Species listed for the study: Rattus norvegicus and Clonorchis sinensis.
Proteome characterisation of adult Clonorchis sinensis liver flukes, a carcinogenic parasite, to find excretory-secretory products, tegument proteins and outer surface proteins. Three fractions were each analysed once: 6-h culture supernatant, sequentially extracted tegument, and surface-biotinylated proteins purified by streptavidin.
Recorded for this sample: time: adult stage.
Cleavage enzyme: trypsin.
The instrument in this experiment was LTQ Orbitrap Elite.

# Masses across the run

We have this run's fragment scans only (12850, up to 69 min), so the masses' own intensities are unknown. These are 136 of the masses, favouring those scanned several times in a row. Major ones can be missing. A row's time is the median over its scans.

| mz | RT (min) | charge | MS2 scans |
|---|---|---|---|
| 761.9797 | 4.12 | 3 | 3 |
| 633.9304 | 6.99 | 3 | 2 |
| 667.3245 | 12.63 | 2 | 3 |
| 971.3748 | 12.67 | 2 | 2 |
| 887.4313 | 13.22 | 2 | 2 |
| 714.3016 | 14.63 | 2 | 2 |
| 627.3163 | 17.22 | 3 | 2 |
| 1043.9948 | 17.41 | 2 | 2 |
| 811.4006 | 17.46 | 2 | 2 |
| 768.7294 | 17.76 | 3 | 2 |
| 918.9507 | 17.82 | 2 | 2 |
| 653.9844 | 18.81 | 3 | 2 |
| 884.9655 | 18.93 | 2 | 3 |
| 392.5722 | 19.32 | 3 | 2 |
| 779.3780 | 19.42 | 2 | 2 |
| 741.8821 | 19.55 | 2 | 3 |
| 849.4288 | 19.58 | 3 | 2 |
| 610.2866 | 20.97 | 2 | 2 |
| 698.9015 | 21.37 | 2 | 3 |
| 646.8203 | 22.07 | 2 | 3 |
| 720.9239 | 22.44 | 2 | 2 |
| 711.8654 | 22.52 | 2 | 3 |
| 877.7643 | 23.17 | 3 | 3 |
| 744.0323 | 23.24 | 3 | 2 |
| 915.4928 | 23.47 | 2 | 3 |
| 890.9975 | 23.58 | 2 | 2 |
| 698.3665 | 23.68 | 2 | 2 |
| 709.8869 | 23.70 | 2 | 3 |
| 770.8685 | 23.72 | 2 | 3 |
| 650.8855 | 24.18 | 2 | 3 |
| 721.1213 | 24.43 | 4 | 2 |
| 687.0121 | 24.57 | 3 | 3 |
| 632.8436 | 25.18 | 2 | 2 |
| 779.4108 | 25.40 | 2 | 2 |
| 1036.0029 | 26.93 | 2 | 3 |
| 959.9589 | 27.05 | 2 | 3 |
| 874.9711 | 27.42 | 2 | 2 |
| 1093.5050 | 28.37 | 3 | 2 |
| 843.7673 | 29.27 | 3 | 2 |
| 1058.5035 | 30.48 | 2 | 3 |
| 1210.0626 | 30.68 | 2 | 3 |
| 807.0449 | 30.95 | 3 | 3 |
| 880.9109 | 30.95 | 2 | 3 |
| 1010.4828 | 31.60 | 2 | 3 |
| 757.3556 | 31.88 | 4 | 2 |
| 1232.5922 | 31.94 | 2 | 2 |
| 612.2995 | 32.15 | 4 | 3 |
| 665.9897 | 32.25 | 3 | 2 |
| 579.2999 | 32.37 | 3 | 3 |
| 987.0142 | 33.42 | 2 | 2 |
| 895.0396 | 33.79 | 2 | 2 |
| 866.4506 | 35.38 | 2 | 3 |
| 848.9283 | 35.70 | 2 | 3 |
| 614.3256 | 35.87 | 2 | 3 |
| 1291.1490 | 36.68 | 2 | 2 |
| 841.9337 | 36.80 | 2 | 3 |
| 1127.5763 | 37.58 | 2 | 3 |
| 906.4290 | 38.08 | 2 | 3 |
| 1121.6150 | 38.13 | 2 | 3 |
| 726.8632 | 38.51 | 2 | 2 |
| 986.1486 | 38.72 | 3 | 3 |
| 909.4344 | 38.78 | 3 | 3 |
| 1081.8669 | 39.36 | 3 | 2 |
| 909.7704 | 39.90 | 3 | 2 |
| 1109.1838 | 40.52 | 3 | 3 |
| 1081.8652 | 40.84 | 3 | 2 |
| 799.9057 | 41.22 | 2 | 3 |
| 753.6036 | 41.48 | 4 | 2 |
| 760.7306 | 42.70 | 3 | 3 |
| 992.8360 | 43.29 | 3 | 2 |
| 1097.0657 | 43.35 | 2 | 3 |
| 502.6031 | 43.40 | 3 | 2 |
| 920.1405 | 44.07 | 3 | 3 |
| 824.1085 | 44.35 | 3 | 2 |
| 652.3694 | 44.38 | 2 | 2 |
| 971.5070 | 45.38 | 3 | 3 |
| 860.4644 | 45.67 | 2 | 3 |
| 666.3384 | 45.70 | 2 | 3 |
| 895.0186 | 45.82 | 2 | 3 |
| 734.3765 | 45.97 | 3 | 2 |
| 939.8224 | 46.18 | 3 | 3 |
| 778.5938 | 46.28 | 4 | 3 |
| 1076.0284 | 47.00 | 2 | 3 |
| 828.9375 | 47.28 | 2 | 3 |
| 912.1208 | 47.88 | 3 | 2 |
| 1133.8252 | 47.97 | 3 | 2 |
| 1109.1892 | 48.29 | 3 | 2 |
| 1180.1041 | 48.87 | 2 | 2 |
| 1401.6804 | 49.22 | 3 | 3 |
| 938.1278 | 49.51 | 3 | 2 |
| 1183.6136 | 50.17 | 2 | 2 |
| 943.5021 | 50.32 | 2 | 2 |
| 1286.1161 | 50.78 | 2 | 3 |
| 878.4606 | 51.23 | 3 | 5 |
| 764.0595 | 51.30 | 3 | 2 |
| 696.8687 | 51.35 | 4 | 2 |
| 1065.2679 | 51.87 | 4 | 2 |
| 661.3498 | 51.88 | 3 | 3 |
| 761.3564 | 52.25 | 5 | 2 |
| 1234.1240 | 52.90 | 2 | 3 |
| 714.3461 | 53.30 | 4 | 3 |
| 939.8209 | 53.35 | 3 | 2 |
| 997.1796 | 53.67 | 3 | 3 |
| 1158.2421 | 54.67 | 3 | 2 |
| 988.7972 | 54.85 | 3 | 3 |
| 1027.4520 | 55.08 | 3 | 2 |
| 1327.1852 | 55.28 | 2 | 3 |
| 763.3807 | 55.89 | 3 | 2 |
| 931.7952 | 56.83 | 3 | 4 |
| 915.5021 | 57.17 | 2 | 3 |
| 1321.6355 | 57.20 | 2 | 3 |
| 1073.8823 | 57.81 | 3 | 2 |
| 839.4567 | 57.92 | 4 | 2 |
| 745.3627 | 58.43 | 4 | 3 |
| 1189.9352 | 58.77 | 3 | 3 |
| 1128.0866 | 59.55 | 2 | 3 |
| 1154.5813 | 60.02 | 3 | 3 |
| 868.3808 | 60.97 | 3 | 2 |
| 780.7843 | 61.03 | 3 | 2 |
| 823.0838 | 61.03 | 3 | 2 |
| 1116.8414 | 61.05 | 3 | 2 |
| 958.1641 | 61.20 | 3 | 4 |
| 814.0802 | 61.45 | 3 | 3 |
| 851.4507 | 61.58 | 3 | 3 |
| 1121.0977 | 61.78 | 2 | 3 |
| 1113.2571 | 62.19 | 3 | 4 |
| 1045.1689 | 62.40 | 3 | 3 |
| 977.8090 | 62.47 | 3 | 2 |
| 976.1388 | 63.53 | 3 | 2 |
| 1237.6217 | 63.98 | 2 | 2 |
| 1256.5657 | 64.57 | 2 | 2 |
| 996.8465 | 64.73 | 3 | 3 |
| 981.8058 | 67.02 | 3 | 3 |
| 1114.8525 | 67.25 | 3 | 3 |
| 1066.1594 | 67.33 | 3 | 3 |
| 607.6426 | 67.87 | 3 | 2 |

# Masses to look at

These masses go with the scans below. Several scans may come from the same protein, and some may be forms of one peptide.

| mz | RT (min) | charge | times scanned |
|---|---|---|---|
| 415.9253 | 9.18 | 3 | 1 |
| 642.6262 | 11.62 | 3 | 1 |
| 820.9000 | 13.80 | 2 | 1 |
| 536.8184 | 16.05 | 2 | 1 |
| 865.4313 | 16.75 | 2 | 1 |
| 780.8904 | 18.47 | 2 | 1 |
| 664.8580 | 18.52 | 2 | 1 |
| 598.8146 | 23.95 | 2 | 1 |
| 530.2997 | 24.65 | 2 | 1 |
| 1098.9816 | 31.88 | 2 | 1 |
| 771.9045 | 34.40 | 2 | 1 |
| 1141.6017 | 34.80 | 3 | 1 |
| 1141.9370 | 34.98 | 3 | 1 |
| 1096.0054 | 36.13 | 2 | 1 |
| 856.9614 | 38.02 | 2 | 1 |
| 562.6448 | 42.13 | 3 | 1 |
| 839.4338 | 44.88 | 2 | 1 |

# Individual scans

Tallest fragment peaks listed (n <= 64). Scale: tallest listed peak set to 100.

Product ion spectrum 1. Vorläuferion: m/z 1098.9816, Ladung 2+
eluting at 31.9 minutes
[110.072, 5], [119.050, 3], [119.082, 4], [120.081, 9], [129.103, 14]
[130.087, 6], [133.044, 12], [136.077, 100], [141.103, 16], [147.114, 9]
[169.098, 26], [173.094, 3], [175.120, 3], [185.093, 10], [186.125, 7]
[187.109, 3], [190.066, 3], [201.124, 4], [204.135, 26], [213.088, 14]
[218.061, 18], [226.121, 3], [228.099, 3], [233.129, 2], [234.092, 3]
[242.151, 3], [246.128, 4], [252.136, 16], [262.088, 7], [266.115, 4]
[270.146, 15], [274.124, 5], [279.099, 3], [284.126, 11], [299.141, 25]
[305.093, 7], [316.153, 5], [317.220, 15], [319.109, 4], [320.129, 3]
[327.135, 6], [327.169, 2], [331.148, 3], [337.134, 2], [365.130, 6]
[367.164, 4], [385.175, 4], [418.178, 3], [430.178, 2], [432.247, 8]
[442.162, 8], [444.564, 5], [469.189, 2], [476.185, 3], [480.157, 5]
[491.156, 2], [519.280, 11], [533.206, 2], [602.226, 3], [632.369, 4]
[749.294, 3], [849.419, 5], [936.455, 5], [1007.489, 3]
Peak labels: [(147.114, "y1"), (204.135, "y2"), (317.220, "y3"), (432.247, "y4"), (519.280, "y5"), (632.369, "y6"), (849.419, "y8"), (936.455, "y9"), (1007.489, "y10"), (327.135, "b2"), (442.162, "b3"), (129.103, "y1-H2O"), (130.087, "y1-NH3"), (186.125, "y2-H2O"), (187.109, "y2-NH3"), (299.141, "a2"), (141.103, "internal PA-CO"), (169.098, "internal PA"), (173.094, "internal AT"), (185.093, "internal DP-CO"), (190.066, "internal C(+57.02)G-CO"), (201.124, "internal LS"), (213.088, "internal DP"), (218.061, "internal C(+57.02)G"), (234.092, "internal TC(+57.02)-CO"), (246.128, "internal C(+57.02)L-CO"), (252.136, "internal PAT-H2O"), (262.088, "internal TC(+57.02)"), (270.146, "internal PAT"), (274.124, "internal C(+57.02)L"), (279.099, "internal YD"), (284.126, "internal DPA"), (305.093, "internal SGC(+57.02)"), (316.153, "internal LSD"), (319.109, "internal TC(+57.02)G"), (320.129, "internal GFD"), (331.148, "internal GC(+57.02)L"), (365.130, "internal C(+57.02)GF"), (385.175, "internal DPAT"), (418.178, "internal SGC(+57.02)L"), (430.178, "internal PATC(+57.02)"), (476.185, "internal C(+57.02)LSD"), (480.157, "internal C(+57.02)GFD"), (120.081, "imm F"), (133.044, "imm C(cam)"), (136.077, "imm Y")]
Peptide: YYDPATC(+57.02)GFDASGC(+57.02)LSDLGK (confidence 0.99)

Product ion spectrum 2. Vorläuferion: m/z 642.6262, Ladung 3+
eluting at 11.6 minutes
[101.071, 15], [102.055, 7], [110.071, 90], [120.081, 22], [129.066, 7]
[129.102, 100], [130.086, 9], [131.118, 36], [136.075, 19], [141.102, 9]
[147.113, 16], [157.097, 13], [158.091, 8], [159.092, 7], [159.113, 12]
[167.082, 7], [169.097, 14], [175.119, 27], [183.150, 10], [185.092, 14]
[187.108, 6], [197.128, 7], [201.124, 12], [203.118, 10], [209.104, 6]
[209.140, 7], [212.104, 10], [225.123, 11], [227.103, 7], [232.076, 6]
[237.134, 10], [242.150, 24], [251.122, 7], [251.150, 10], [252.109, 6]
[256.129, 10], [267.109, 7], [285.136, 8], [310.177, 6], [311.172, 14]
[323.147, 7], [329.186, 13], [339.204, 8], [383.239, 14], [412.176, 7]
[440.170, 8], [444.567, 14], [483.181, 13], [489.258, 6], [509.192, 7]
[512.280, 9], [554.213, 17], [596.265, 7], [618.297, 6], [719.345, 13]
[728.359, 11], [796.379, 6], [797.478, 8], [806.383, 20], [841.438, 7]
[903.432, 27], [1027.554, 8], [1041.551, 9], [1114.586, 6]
Peak labels: [(175.119, "y1"), (489.258, "y3"), (618.297, "y4"), (719.345, "y5"), (806.383, "y6"), (903.432, "y7"), (232.076, "b2"), (440.170, "b4"), (554.213, "b5"), (158.091, "y1-NH3"), (412.176, "a4"), (256.129, "internal PTG"), (323.147, "internal AHN"), (101.071, "imm Q"), (102.055, "imm E"), (110.071, "imm H"), (159.092, "imm W")]
Peptide: AC(+57.02)AHNPTGVDPSTEQWR (confidence 0.99)

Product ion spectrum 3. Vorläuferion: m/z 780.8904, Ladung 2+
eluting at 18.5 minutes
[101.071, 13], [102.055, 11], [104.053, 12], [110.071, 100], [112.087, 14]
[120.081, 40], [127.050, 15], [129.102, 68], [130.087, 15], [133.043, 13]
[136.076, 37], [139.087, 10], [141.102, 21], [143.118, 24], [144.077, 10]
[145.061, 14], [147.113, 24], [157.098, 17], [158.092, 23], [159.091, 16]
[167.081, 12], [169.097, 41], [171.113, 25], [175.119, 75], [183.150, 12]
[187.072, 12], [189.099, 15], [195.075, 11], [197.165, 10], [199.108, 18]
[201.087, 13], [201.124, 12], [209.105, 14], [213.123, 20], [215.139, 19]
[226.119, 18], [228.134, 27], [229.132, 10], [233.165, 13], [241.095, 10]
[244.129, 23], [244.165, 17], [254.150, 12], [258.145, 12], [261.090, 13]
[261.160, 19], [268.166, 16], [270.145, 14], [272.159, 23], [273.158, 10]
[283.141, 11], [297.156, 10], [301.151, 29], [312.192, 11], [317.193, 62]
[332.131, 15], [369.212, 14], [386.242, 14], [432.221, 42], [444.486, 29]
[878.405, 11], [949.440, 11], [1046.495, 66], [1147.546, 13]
Peak labels: [(175.119, "y1"), (317.193, "y3"), (432.221, "y4"), (878.405, "y8"), (949.440, "y9"), (1046.495, "y10"), (1147.546, "y11"), (145.061, "b2"), (244.129, "b3"), (301.151, "b4"), (158.092, "y1-NH3"), (229.132, "y2-NH3"), (127.050, "b2-H2O"), (226.119, "b3-H2O"), (283.141, "b4-H2O"), (273.158, "a4"), (254.150, "internal GLT-H2O"), (268.166, "internal PAV"), (270.145, "internal TPA"), (272.159, "internal GLT"), (312.192, "internal LTP"), (369.212, "internal GLTP"), (104.053, "imm M"), (112.087, "imm R-NH3")]
Peptide: SGVGLTPAVTMDDAAR (confidence 0.99)

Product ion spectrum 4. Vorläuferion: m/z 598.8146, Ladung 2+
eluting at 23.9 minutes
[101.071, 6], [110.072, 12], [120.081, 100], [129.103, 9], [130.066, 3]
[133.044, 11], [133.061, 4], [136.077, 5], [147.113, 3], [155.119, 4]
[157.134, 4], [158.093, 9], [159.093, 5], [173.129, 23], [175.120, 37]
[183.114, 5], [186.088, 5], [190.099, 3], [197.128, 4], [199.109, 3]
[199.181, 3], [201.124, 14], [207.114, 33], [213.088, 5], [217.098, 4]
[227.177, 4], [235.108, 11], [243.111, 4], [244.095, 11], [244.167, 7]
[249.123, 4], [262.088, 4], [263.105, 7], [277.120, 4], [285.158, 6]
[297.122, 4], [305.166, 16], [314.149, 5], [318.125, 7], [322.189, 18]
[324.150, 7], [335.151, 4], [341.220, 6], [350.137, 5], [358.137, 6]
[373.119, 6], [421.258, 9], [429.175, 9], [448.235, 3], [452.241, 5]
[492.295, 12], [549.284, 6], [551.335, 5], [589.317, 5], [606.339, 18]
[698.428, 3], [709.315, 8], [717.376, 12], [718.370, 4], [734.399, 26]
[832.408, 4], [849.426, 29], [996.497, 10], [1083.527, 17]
Peak labels: [(175.120, "y1"), (322.189, "y2"), (421.258, "y3"), (492.295, "y4"), (606.339, "y5"), (734.399, "y6"), (849.426, "y7"), (996.497, "y8"), (1083.527, "y9"), (201.124, "b2"), (158.093, "y1-NH3"), (305.166, "y2-NH3"), (589.317, "y5-NH3"), (717.376, "y6-NH3"), (183.114, "b2-H2O"), (173.129, "a2"), (186.088, "internal NA"), (207.114, "internal SF-CO"), (217.098, "internal SF-H2O"), (235.108, "internal SF"), (243.111, "internal QN"), (244.095, "internal DQ"), (263.105, "internal FD"), (285.158, "internal NAV"), (314.149, "internal QNA"), (350.137, "internal SFD"), (358.137, "internal DQN"), (429.175, "internal DQNA"), (101.071, "imm Q"), (120.081, "imm F")]
Peptide: LSFDQNAVFR (confidence 0.99)

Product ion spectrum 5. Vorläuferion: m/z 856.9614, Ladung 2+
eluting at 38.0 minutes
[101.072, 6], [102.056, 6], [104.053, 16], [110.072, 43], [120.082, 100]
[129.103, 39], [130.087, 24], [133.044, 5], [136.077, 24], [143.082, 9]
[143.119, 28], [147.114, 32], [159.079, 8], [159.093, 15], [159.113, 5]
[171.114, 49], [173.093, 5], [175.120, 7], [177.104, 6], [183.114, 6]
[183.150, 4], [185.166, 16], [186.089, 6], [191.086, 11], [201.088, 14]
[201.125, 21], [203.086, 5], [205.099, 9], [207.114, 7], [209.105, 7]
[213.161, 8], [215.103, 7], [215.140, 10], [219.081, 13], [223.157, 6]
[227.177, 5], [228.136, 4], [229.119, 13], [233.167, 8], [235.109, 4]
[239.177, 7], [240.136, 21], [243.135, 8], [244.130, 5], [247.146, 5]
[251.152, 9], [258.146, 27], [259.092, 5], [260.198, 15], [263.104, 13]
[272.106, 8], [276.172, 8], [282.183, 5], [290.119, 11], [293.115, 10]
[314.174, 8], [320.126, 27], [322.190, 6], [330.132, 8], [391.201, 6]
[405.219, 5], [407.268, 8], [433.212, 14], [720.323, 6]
Peak labels: [(147.114, "y1"), (260.198, "y2"), (407.268, "y3"), (171.114, "b2"), (258.146, "b3"), (129.103, "y1-H2O"), (130.087, "y1-NH3"), (240.136, "b3-H2O"), (143.119, "a2"), (272.106, "internal ASM-H2O"), (290.119, "internal ASM"), (314.174, "internal DVV"), (330.132, "internal AEE"), (391.201, "internal FKD"), (405.219, "internal EFK"), (102.056, "imm E"), (104.053, "imm M"), (120.082, "imm F")]
Peptide: VASMAEEFKDVVFLK (confidence 0.90)

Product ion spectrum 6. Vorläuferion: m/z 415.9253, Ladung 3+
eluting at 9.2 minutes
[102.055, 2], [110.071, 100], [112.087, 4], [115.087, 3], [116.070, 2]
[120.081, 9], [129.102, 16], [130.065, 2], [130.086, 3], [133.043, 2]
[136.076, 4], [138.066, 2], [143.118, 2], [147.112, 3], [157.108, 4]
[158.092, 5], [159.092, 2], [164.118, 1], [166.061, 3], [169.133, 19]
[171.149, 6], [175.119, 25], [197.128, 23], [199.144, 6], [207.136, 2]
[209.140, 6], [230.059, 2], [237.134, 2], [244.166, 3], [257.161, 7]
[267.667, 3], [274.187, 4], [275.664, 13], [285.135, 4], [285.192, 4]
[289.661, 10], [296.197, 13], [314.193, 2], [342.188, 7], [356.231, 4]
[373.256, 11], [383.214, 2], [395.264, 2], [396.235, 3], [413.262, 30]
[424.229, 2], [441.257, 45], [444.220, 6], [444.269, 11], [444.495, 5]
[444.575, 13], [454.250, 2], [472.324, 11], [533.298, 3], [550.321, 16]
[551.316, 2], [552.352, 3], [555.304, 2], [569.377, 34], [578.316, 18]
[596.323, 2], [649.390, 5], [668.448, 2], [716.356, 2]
Peak labels: [(175.119, "y1"), (274.187, "y2"), (373.256, "y3"), (472.324, "y4"), (569.377, "y5"), (285.192, "y5++"), (668.448, "y6"), (342.188, "b3"), (441.257, "b4"), (578.316, "b5"), (289.661, "b5++"), (157.108, "y1-H2O"), (158.092, "y1-NH3"), (257.161, "y2-NH3"), (356.231, "y3-NH3"), (552.352, "y5-NH3"), (424.229, "b4-NH3"), (314.193, "a3"), (413.262, "a4"), (550.321, "a5"), (169.133, "internal VP-CO"), (171.149, "internal VV-CO"), (197.128, "internal VP"), (199.144, "internal VV"), (209.140, "internal VH-CO"), (237.134, "internal VH"), (296.197, "internal VPV"), (395.264, "internal VPVV"), (110.071, "imm H"), (112.087, "imm R-NH3")]
Peptide: RQGVHVPVVVR (confidence 0.99)

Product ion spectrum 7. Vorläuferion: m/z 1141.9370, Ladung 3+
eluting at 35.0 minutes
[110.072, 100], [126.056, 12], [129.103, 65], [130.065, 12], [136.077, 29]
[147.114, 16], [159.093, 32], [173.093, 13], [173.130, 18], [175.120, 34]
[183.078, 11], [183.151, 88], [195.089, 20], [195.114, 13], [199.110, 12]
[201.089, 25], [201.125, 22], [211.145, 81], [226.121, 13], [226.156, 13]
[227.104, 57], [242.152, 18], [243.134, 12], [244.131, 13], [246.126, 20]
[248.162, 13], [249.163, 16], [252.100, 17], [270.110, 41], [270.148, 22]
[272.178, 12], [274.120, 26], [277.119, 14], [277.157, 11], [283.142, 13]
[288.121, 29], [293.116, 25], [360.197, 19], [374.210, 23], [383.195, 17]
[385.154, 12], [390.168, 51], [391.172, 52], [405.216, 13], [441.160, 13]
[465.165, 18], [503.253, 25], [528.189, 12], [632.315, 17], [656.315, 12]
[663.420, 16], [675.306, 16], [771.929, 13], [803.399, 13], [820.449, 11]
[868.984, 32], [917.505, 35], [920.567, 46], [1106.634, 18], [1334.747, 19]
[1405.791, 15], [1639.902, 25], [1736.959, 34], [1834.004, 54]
Peak labels: [(175.120, "y1"), (663.420, "y5"), (920.567, "y7"), (1106.634, "y9"), (1334.747, "y11"), (1405.791, "y12"), (771.929, "y13++"), (1639.902, "y14"), (820.449, "y14++"), (1736.959, "y15"), (868.984, "y15++"), (1834.004, "y16"), (917.505, "y16++"), (201.089, "b2"), (288.121, "b3"), (183.078, "b2-H2O"), (270.110, "b3-H2O"), (383.195, "b4-H2O"), (656.315, "b6-H2O"), (173.093, "a2"), (173.130, "internal SL-CO"), (183.151, "internal LP-CO"), (195.114, "internal PP"), (201.125, "internal SL"), (211.145, "internal LP"), (226.156, "internal KP"), (244.131, "internal DK"), (246.126, "internal SW-CO"), (249.163, "internal IY-CO"), (274.120, "internal SW"), (277.157, "internal IY"), (293.116, "internal YE"), (374.210, "internal PIY"), (465.165, "internal YEGD"), (503.253, "internal PIYE"), (675.306, "internal PIYEGD"), (110.072, "imm H"), (136.077, "imm Y"), (159.093, "imm W")]
Peptide: EASLSWLPIYEGDKPPPHAVEADKEIYVIR as its M+1 isotope (confidence 0.90)

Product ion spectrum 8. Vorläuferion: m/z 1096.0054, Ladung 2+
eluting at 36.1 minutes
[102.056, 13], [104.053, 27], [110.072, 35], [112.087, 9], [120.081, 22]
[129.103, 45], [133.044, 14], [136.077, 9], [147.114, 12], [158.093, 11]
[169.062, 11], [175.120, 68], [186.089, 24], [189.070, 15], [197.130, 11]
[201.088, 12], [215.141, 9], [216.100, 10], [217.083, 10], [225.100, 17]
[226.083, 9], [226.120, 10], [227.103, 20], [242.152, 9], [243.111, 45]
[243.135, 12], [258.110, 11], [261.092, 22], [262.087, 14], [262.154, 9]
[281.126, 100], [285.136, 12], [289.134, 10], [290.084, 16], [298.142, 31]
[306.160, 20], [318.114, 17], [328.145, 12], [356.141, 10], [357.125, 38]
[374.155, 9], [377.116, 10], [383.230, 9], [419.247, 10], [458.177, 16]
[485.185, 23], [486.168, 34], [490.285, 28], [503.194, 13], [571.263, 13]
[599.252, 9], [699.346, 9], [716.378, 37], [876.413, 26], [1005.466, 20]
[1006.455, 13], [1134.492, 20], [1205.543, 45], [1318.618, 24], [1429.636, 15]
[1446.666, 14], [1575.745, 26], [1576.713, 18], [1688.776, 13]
Peak labels: [(175.120, "y1"), (306.160, "y2"), (419.247, "y3"), (490.285, "y4"), (716.378, "y6"), (876.413, "y7"), (1005.466, "y8"), (1134.492, "y9"), (1205.543, "y10"), (1318.618, "y11"), (1446.666, "y12"), (1575.745, "y13"), (1688.776, "y14"), (186.089, "b2"), (243.111, "b3"), (374.155, "b4"), (503.194, "b5"), (289.134, "y2-NH3"), (699.346, "y6-NH3"), (1429.636, "y12-NH3"), (169.062, "b2-NH3"), (225.100, "b3-H2O"), (226.083, "b3-NH3"), (356.141, "b4-H2O"), (357.125, "b4-NH3"), (485.185, "b5-H2O"), (486.168, "b5-NH3"), (599.252, "b6-NH3"), (158.093, "a2"), (189.070, "internal GM"), (201.088, "internal AE"), (215.141, "internal EI-CO"), (227.103, "internal PE"), (242.152, "internal QL"), (243.135, "internal EI"), (258.110, "internal EQ"), (261.092, "internal ME"), (262.087, "internal EC(+57.02)-CO"), (290.084, "internal EC(+57.02)"), (298.142, "internal PEA"), (318.114, "internal GME"), (458.177, "internal C(+57.02)PEA"), (102.056, "imm E"), (104.053, "imm M"), (112.087, "imm R-NH3"), (133.044, "imm C(cam)")]
Peptide: QGGMEIEQLAEEC(+57.02)PEAIMR (confidence 0.99)

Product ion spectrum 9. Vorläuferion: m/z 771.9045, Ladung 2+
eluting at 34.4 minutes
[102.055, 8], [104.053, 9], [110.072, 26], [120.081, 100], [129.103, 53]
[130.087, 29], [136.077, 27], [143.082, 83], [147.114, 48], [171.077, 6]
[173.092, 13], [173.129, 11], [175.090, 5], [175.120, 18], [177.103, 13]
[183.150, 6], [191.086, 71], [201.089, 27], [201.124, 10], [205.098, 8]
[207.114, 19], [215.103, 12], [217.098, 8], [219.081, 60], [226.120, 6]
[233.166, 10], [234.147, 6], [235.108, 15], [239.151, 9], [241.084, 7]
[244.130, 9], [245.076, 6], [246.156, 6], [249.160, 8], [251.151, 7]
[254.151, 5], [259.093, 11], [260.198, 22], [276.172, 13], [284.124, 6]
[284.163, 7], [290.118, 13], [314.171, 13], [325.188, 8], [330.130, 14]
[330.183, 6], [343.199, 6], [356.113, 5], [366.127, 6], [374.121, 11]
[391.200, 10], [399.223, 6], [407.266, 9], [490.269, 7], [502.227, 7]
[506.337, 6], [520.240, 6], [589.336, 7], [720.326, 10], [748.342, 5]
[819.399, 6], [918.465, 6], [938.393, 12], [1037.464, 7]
Relative to scan 5, the neutral mass is about 170.11 Da lighter. The peaks in common include scan 5's y1, y2 and y3.
Peak labels: [(147.114, "y1"), (260.198, "y2"), (407.266, "y3"), (506.337, "y4"), (219.081, "b2"), (290.118, "b3"), (938.393, "b8"), (1037.464, "b9"), (129.103, "y1-H2O"), (130.087, "y1-NH3"), (191.086, "a2"), (314.171, "internal DVV"), (330.130, "internal AEE"), (343.199, "internal KDV"), (391.200, "internal FKD"), (490.269, "internal FKDV"), (520.240, "internal EFKD"), (102.055, "imm E"), (104.053, "imm M"), (120.081, "imm F")]
Peptide: SMAEEFKDVVFLK (confidence 0.99)

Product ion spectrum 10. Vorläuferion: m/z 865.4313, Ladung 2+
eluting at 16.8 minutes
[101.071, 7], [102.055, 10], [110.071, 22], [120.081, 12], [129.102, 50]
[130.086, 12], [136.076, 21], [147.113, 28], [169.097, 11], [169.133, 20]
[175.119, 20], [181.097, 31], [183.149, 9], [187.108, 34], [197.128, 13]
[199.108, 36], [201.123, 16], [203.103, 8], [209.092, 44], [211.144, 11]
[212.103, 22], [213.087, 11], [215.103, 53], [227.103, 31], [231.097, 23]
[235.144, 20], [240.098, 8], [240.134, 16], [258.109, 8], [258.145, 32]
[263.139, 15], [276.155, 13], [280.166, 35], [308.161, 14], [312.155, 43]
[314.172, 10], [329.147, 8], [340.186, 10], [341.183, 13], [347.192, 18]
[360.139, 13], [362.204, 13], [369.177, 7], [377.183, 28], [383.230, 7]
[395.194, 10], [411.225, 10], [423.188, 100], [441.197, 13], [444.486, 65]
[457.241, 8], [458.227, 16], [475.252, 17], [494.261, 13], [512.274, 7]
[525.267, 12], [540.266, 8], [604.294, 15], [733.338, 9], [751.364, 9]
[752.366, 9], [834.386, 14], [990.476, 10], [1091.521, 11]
Peak labels: [(147.113, "y1"), (276.155, "y2"), (347.192, "y3"), (475.252, "y4"), (604.294, "y5"), (733.338, "y6"), (834.386, "y7"), (990.476, "y9"), (1091.521, "y10"), (227.103, "b2"), (441.197, "b4"), (540.266, "b5"), (129.102, "y1-H2O"), (130.086, "y1-NH3"), (258.145, "y2-H2O"), (457.241, "y4-H2O"), (458.227, "y4-NH3"), (209.092, "b2-H2O"), (308.161, "b3-H2O"), (423.188, "b4-H2O"), (102.055, "a1"), (199.108, "a2"), (512.274, "a5"), (312.155, "internal PVD"), (314.172, "internal VDV"), (329.147, "internal EQA"), (360.139, "internal TEE"), (411.225, "internal PVDV"), (101.071, "imm Q")]
Peptide: EPVDVVTGVTEEQAEK (confidence 0.99)

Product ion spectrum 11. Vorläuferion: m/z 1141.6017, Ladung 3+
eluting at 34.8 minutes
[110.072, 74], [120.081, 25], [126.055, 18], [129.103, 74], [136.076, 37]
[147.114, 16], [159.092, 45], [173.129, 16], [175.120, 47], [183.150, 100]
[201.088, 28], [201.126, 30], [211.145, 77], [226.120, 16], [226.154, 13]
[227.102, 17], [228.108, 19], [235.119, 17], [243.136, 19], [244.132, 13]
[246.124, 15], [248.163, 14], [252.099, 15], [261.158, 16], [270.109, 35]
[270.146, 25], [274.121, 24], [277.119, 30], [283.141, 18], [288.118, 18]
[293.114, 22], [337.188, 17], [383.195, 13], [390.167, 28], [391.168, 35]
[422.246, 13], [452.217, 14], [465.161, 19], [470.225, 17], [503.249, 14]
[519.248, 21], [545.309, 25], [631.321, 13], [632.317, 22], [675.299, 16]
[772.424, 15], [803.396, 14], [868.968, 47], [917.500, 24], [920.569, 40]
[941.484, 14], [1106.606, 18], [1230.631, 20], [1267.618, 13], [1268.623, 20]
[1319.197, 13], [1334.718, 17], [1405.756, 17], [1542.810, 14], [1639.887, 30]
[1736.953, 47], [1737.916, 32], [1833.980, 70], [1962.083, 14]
Peak labels: [(175.120, "y1"), (920.569, "y7"), (1106.606, "y9"), (1334.718, "y11"), (1405.756, "y12"), (1542.810, "y13"), (1639.887, "y14"), (1736.953, "y15"), (868.968, "y15++"), (1833.980, "y16"), (917.500, "y16++"), (1962.083, "y17"), (201.088, "b2"), (288.118, "b3"), (545.309, "y9-NH3++"), (270.109, "b3-H2O"), (383.195, "b4-H2O"), (470.225, "b5-H2O"), (183.150, "internal LP-CO"), (211.145, "internal LP"), (226.154, "internal KP"), (235.119, "internal PH"), (243.136, "internal EI"), (246.124, "internal SW-CO"), (274.121, "internal SW"), (293.114, "internal YE"), (465.161, "internal YEGD"), (503.249, "internal PIYE"), (631.321, "internal PPHAVE"), (675.299, "internal PIYEGD"), (110.072, "imm H"), (136.076, "imm Y"), (159.092, "imm W")]
Peptide: EASLSWLPIYEGDKPPPHAVEADKEIYVIR (confidence 0.90)

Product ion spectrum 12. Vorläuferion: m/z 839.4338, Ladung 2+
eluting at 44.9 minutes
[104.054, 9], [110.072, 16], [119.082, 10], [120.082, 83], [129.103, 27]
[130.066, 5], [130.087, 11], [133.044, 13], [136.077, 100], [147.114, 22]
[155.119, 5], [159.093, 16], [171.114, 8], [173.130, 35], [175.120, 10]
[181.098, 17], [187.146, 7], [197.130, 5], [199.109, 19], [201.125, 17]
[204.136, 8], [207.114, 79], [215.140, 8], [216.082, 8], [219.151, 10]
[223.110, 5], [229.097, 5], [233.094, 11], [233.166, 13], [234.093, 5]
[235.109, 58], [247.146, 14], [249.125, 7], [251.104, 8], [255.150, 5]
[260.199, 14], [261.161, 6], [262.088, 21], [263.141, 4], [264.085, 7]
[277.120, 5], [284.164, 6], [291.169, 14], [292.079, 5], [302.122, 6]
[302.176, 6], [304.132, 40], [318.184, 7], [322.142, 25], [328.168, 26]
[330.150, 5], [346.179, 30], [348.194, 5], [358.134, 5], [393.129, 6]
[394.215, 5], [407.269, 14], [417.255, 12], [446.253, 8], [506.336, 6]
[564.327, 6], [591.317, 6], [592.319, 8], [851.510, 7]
Peak labels: [(147.114, "y1"), (260.199, "y2"), (407.269, "y3"), (506.336, "y4"), (851.510, "y7"), (235.109, "b2"), (322.142, "b3"), (129.103, "y1-H2O"), (130.087, "y1-NH3"), (417.255, "y7-H2O++"), (304.132, "b3-H2O"), (207.114, "a2"), (171.114, "internal PT-CO"), (173.130, "internal SI-CO"), (181.098, "internal PT-H2O"), (187.146, "internal IT-CO"), (197.130, "internal IT-H2O"), (199.109, "internal PT"), (201.125, "internal SI"), (215.140, "internal IT"), (219.151, "internal FV-CO"), (223.110, "internal YS-CO"), (233.094, "internal YS-H2O"), (233.166, "internal FL-CO"), (234.093, "internal TC(+57.02)-CO"), (247.146, "internal FV"), (249.125, "internal TF"), (251.104, "internal YS"), (261.161, "internal FL"), (262.088, "internal TC(+57.02)"), (264.085, "internal C(+57.02)M-CO"), (292.079, "internal C(+57.02)M"), (328.168, "internal PTF-H2O"), (330.150, "internal MPT"), (346.179, "internal PTF"), (348.194, "internal TFV"), (393.129, "internal TC(+57.02)M"), (394.215, "internal FVF"), (592.319, "internal PTFVF"), (104.054, "imm M"), (120.082, "imm F"), (133.044, "imm C(cam)"), (136.077, "imm Y")]
Peptide: AYSITC(+57.02)MPTFVFLK (confidence 0.99)

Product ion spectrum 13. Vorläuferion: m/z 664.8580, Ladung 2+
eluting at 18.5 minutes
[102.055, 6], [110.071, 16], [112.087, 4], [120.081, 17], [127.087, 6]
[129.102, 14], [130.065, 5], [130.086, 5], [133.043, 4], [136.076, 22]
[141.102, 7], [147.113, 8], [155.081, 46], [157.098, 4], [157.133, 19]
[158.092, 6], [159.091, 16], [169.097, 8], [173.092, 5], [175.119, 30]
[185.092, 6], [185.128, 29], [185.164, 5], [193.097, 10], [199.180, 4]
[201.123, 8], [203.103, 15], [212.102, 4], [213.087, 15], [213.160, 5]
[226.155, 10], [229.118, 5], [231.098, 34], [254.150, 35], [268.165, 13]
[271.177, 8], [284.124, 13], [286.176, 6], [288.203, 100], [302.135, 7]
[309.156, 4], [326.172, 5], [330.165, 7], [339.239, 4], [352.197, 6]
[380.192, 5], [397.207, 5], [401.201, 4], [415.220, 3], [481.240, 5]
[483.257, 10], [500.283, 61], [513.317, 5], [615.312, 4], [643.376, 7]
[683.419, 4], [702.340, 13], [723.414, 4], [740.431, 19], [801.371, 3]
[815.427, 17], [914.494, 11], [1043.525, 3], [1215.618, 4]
Peak labels: [(175.119, "y1"), (288.203, "y2"), (500.283, "y4"), (615.312, "y5"), (702.340, "y6"), (815.427, "y7"), (914.494, "y8"), (1215.618, "y11"), (185.128, "b2"), (286.176, "b3"), (415.220, "b4"), (158.092, "y1-NH3"), (271.177, "y2-NH3"), (483.257, "y4-NH3"), (268.165, "b3-H2O"), (397.207, "b4-H2O"), (157.133, "a2"), (155.081, "internal AT-H2O"), (173.092, "internal AT"), (185.092, "internal DP-CO"), (185.164, "internal VL-CO"), (201.123, "internal LS"), (203.103, "internal TE-CO"), (213.087, "internal DP"), (213.160, "internal VL"), (229.118, "internal EV"), (231.098, "internal TE"), (284.124, "internal ATE-H2O"), (302.135, "internal ATE"), (326.172, "internal PDL"), (330.165, "internal TEV"), (401.201, "internal ATEV"), (102.055, "imm E"), (112.087, "imm R-NH3")]
Peptide: IATEVLSDPDLR (confidence 0.99)

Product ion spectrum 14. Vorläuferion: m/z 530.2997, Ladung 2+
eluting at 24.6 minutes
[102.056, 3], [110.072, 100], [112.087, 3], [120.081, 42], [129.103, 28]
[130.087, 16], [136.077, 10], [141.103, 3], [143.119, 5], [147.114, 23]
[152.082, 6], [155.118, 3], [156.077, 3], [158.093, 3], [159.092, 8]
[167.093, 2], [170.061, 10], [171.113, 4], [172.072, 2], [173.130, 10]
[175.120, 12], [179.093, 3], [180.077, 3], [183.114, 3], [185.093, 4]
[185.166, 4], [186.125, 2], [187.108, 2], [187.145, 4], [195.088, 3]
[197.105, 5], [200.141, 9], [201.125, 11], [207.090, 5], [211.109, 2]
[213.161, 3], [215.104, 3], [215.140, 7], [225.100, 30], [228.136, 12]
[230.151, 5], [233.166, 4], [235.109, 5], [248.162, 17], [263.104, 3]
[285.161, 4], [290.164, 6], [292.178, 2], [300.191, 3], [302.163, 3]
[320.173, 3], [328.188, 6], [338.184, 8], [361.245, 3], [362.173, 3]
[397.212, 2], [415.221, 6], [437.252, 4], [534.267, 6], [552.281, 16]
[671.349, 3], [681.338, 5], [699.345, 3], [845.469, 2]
Peak labels: [(147.114, "y1"), (248.162, "y2"), (361.245, "y3"), (225.100, "b2"), (338.184, "b3"), (437.252, "b4"), (552.281, "b5"), (699.345, "b6"), (129.103, "y1-H2O"), (130.087, "y1-NH3"), (230.151, "y2-H2O"), (207.090, "b2-H2O"), (320.173, "b3-H2O"), (534.267, "b5-H2O"), (681.338, "b6-H2O"), (197.105, "a2"), (173.130, "internal SL-CO"), (183.114, "internal SL-H2O"), (185.166, "internal LV-CO"), (187.108, "internal VD-CO"), (187.145, "internal LT-CO"), (201.125, "internal SL"), (213.161, "internal LV"), (215.104, "internal VD"), (215.140, "internal LT"), (235.109, "internal DF-CO"), (263.104, "internal DF"), (300.191, "internal SLV"), (328.188, "internal LVD"), (362.173, "internal VDF"), (415.221, "internal SLVD"), (110.072, "imm H"), (120.081, "imm F")]
Peptide: HSLVDFLTK (confidence 0.99)

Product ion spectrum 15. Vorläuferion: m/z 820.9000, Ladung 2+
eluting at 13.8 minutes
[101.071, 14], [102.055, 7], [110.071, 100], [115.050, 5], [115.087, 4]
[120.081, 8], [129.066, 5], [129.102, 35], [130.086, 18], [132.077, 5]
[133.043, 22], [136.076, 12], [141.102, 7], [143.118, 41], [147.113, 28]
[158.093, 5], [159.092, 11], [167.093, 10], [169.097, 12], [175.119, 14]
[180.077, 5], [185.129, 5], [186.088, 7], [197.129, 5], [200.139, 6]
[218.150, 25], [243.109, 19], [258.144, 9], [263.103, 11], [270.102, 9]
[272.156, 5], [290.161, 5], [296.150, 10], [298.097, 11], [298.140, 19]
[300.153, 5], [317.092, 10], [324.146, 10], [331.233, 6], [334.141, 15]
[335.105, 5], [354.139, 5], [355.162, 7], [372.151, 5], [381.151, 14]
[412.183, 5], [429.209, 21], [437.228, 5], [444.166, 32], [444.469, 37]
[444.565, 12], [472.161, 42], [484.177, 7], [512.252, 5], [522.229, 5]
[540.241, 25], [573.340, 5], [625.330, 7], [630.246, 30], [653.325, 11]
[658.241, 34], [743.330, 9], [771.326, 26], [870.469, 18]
Peak labels: [(147.113, "y1"), (218.150, "y2"), (331.233, "y3"), (573.340, "y6"), (870.469, "y9"), (335.105, "b3"), (472.161, "b4"), (658.241, "b5"), (771.326, "b6"), (129.102, "y1-H2O"), (130.086, "y1-NH3"), (200.139, "y2-H2O"), (317.092, "b3-H2O"), (444.166, "a4"), (630.246, "a5"), (743.330, "a6"), (243.109, "internal GGQ"), (298.140, "internal PAE"), (355.162, "internal PAEG"), (372.151, "internal EGGQ"), (412.183, "internal PAEGG"), (437.228, "internal HWL"), (484.177, "internal C(+57.02)HW"), (540.241, "internal PAEGGQ"), (101.071, "imm Q"), (102.055, "imm E"), (110.071, "imm H"), (133.043, "imm C(cam)"), (159.092, "imm W")]
Peptide: SSC(+57.02)HWLPAEGGQIAK (confidence 0.99)

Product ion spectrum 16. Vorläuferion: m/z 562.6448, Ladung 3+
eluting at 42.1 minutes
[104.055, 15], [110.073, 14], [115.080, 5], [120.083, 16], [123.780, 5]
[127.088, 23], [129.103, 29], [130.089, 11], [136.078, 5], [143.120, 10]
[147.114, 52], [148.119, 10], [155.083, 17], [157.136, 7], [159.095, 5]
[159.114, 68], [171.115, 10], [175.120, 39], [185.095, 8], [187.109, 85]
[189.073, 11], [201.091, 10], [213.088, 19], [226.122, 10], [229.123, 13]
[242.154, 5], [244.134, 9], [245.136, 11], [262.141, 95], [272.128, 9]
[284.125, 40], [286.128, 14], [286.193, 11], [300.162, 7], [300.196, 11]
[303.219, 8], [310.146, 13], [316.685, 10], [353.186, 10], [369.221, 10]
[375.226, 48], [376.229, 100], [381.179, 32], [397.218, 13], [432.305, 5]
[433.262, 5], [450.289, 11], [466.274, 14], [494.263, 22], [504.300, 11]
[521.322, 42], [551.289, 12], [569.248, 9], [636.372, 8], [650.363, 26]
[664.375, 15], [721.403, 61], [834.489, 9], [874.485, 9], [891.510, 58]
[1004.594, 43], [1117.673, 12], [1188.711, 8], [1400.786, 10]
Peak labels: [(175.120, "y1"), (303.219, "y2"), (450.289, "y3"), (521.322, "y4"), (650.363, "y5"), (721.403, "y6"), (834.489, "y7"), (891.510, "y8"), (1004.594, "y9"), (1117.673, "y10"), (1188.711, "y11"), (1400.786, "y13"), (189.073, "b2"), (286.128, "b3"), (569.248, "b6"), (286.193, "y2-NH3"), (433.262, "y3-NH3"), (504.300, "y4-NH3"), (316.685, "y5-H2O++"), (874.485, "y8-NH3"), (272.128, "internal AEA"), (284.125, "internal PDA"), (381.179, "internal PPDA"), (494.263, "internal PPDAI"), (104.055, "imm M"), (120.083, "imm F")]
Peptide: MGPPDAILGIAEAFKR (confidence 0.99)

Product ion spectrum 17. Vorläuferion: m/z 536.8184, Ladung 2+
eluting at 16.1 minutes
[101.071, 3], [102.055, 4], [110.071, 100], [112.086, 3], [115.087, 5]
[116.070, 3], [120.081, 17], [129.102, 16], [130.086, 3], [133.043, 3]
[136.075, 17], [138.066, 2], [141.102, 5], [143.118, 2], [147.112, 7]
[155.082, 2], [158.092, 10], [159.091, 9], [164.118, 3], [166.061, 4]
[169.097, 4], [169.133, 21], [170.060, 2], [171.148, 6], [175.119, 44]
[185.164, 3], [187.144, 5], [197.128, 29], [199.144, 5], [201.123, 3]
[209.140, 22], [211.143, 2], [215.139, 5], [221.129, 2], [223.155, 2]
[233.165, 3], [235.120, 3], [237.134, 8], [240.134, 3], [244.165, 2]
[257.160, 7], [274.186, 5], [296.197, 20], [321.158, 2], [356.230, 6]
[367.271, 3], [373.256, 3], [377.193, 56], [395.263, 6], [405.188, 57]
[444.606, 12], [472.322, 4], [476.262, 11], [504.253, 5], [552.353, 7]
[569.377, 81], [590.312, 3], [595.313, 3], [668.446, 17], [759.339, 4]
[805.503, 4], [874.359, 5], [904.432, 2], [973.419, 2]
Against scan 6, the neutral mass is about 173.13 Da lighter. Shared peaks include scan 6's y1, y2, y3, y4, y5 and y6. Moved by the same mass: scan 6's b5 to 405.188 (b4 here).
Peak labels: [(175.119, "y1"), (274.186, "y2"), (373.256, "y3"), (472.322, "y4"), (569.377, "y5"), (668.446, "y6"), (805.503, "y7"), (405.188, "b4"), (504.253, "b5"), (158.092, "y1-NH3"), (257.160, "y2-NH3"), (356.230, "y3-NH3"), (552.353, "y5-NH3"), (240.134, "a3"), (377.193, "a4"), (476.262, "a5"), (169.133, "internal VP-CO"), (171.148, "internal VV-CO"), (197.128, "internal VP"), (199.144, "internal VV"), (209.140, "internal VH-CO"), (237.134, "internal VH"), (296.197, "internal VPV"), (395.263, "internal VPVV"), (101.071, "imm Q"), (110.071, "imm H"), (112.086, "imm R-NH3")]
Peptide: (-17.03)-QGVHVPVVVR (confidence 0.99)

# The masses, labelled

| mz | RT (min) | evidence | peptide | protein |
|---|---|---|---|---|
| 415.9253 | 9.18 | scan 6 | RQGVHVPVVVR | Succinate--CoA ligase [ADP-forming] subunit beta, mitochondrial (G7YIM9) |
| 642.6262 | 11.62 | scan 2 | AC(+57.02)AHNPTGVDPSTEQWR | Aspartate aminotransferase (A0A8T1N3N0) |
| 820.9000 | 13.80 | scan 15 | SSC(+57.02)HWLPAEGGQIAK | Uncharacterized protein (H2KPW5) |
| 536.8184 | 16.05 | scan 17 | (-17.03)-QGVHVPVVVR | Succinate--CoA ligase [ADP-forming] subunit beta, mitochondrial (G7YIM9) |
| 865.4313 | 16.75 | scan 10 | EPVDVVTGVTEEQAEK | Succinate--CoA ligase [ADP-forming] subunit beta, mitochondrial (G7YIM9) |
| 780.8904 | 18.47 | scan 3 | SGVGLTPAVTMDDAAR | Succinate--CoA ligase [ADP-forming] subunit beta, mitochondrial (G7YIM9) |
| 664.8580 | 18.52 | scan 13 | IATEVLSDPDLR | Aspartate aminotransferase (A0A8T1N3N0) |
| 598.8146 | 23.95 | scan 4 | LSFDQNAVFR | Succinate--CoA ligase [ADP-forming] subunit beta, mitochondrial (G7YIM9) |
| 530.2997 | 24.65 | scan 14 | HSLVDFLTK | Aspartate aminotransferase (A0A8T1N3N0) |
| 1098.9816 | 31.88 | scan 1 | YYDPATC(+57.02)GFDASGC(+57.02)LSDLGK | Aspartate aminotransferase (A0A8T1N3N0) |
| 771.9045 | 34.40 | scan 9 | SMAEEFKDVVFLK | Thioredoxin (A0A419QG92) |
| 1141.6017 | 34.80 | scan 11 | EASLSWLPIYEGDKPPPHAVEADKEIYVIR | Uncharacterized protein (H2KPW5) |
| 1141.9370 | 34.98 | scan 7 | EASLSWLPIYEGDKPPPHAVEADKEIYVIR as its M+1 isotope | Uncharacterized protein (H2KPW5) |
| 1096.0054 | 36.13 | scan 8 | QGGMEIEQLAEEC(+57.02)PEAIMR | Succinate--CoA ligase [ADP-forming] subunit beta, mitochondrial (G7YIM9) |
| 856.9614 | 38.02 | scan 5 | VASMAEEFKDVVFLK | Thioredoxin (A0A419QG92) |
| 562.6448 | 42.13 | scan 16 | MGPPDAILGIAEAFKR | Aspartate aminotransferase (A0A8T1N3N0) |
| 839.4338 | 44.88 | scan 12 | AYSITC(+57.02)MPTFVFLK | Thioredoxin (A0A419QG92) |

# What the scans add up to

- Scans 1, 2, 13, 14 and 16: 5 peptides of Aspartate aminotransferase (CSKR_106439, A0A8T1N3N0). These scans cover residues 24-39, 166-185, 196-212, 313-324 and 343-351 of its 417 residues.
- Scans 3, 4, 6, 8, 10 and 17: 6 peptides of Succinate--CoA ligase [ADP-forming] subunit beta, mitochondrial (CLF_108857, G7YIM9). These scans cover residues 158-192, 248-257, 382-392 and 408-423 of its 437 residues.
- Scans 5, 9 and 12: 3 peptides of Thioredoxin (CSKR_111176, A0A419QG92). These scans cover residues 42-56 and 68-81 of its 105 residues.
- Scans 7, 11 and 15: 2 peptides of Uncharacterized protein (CLF_102703, H2KPW5). These scans cover residues 6-35 and 82-96 of its 153 residues.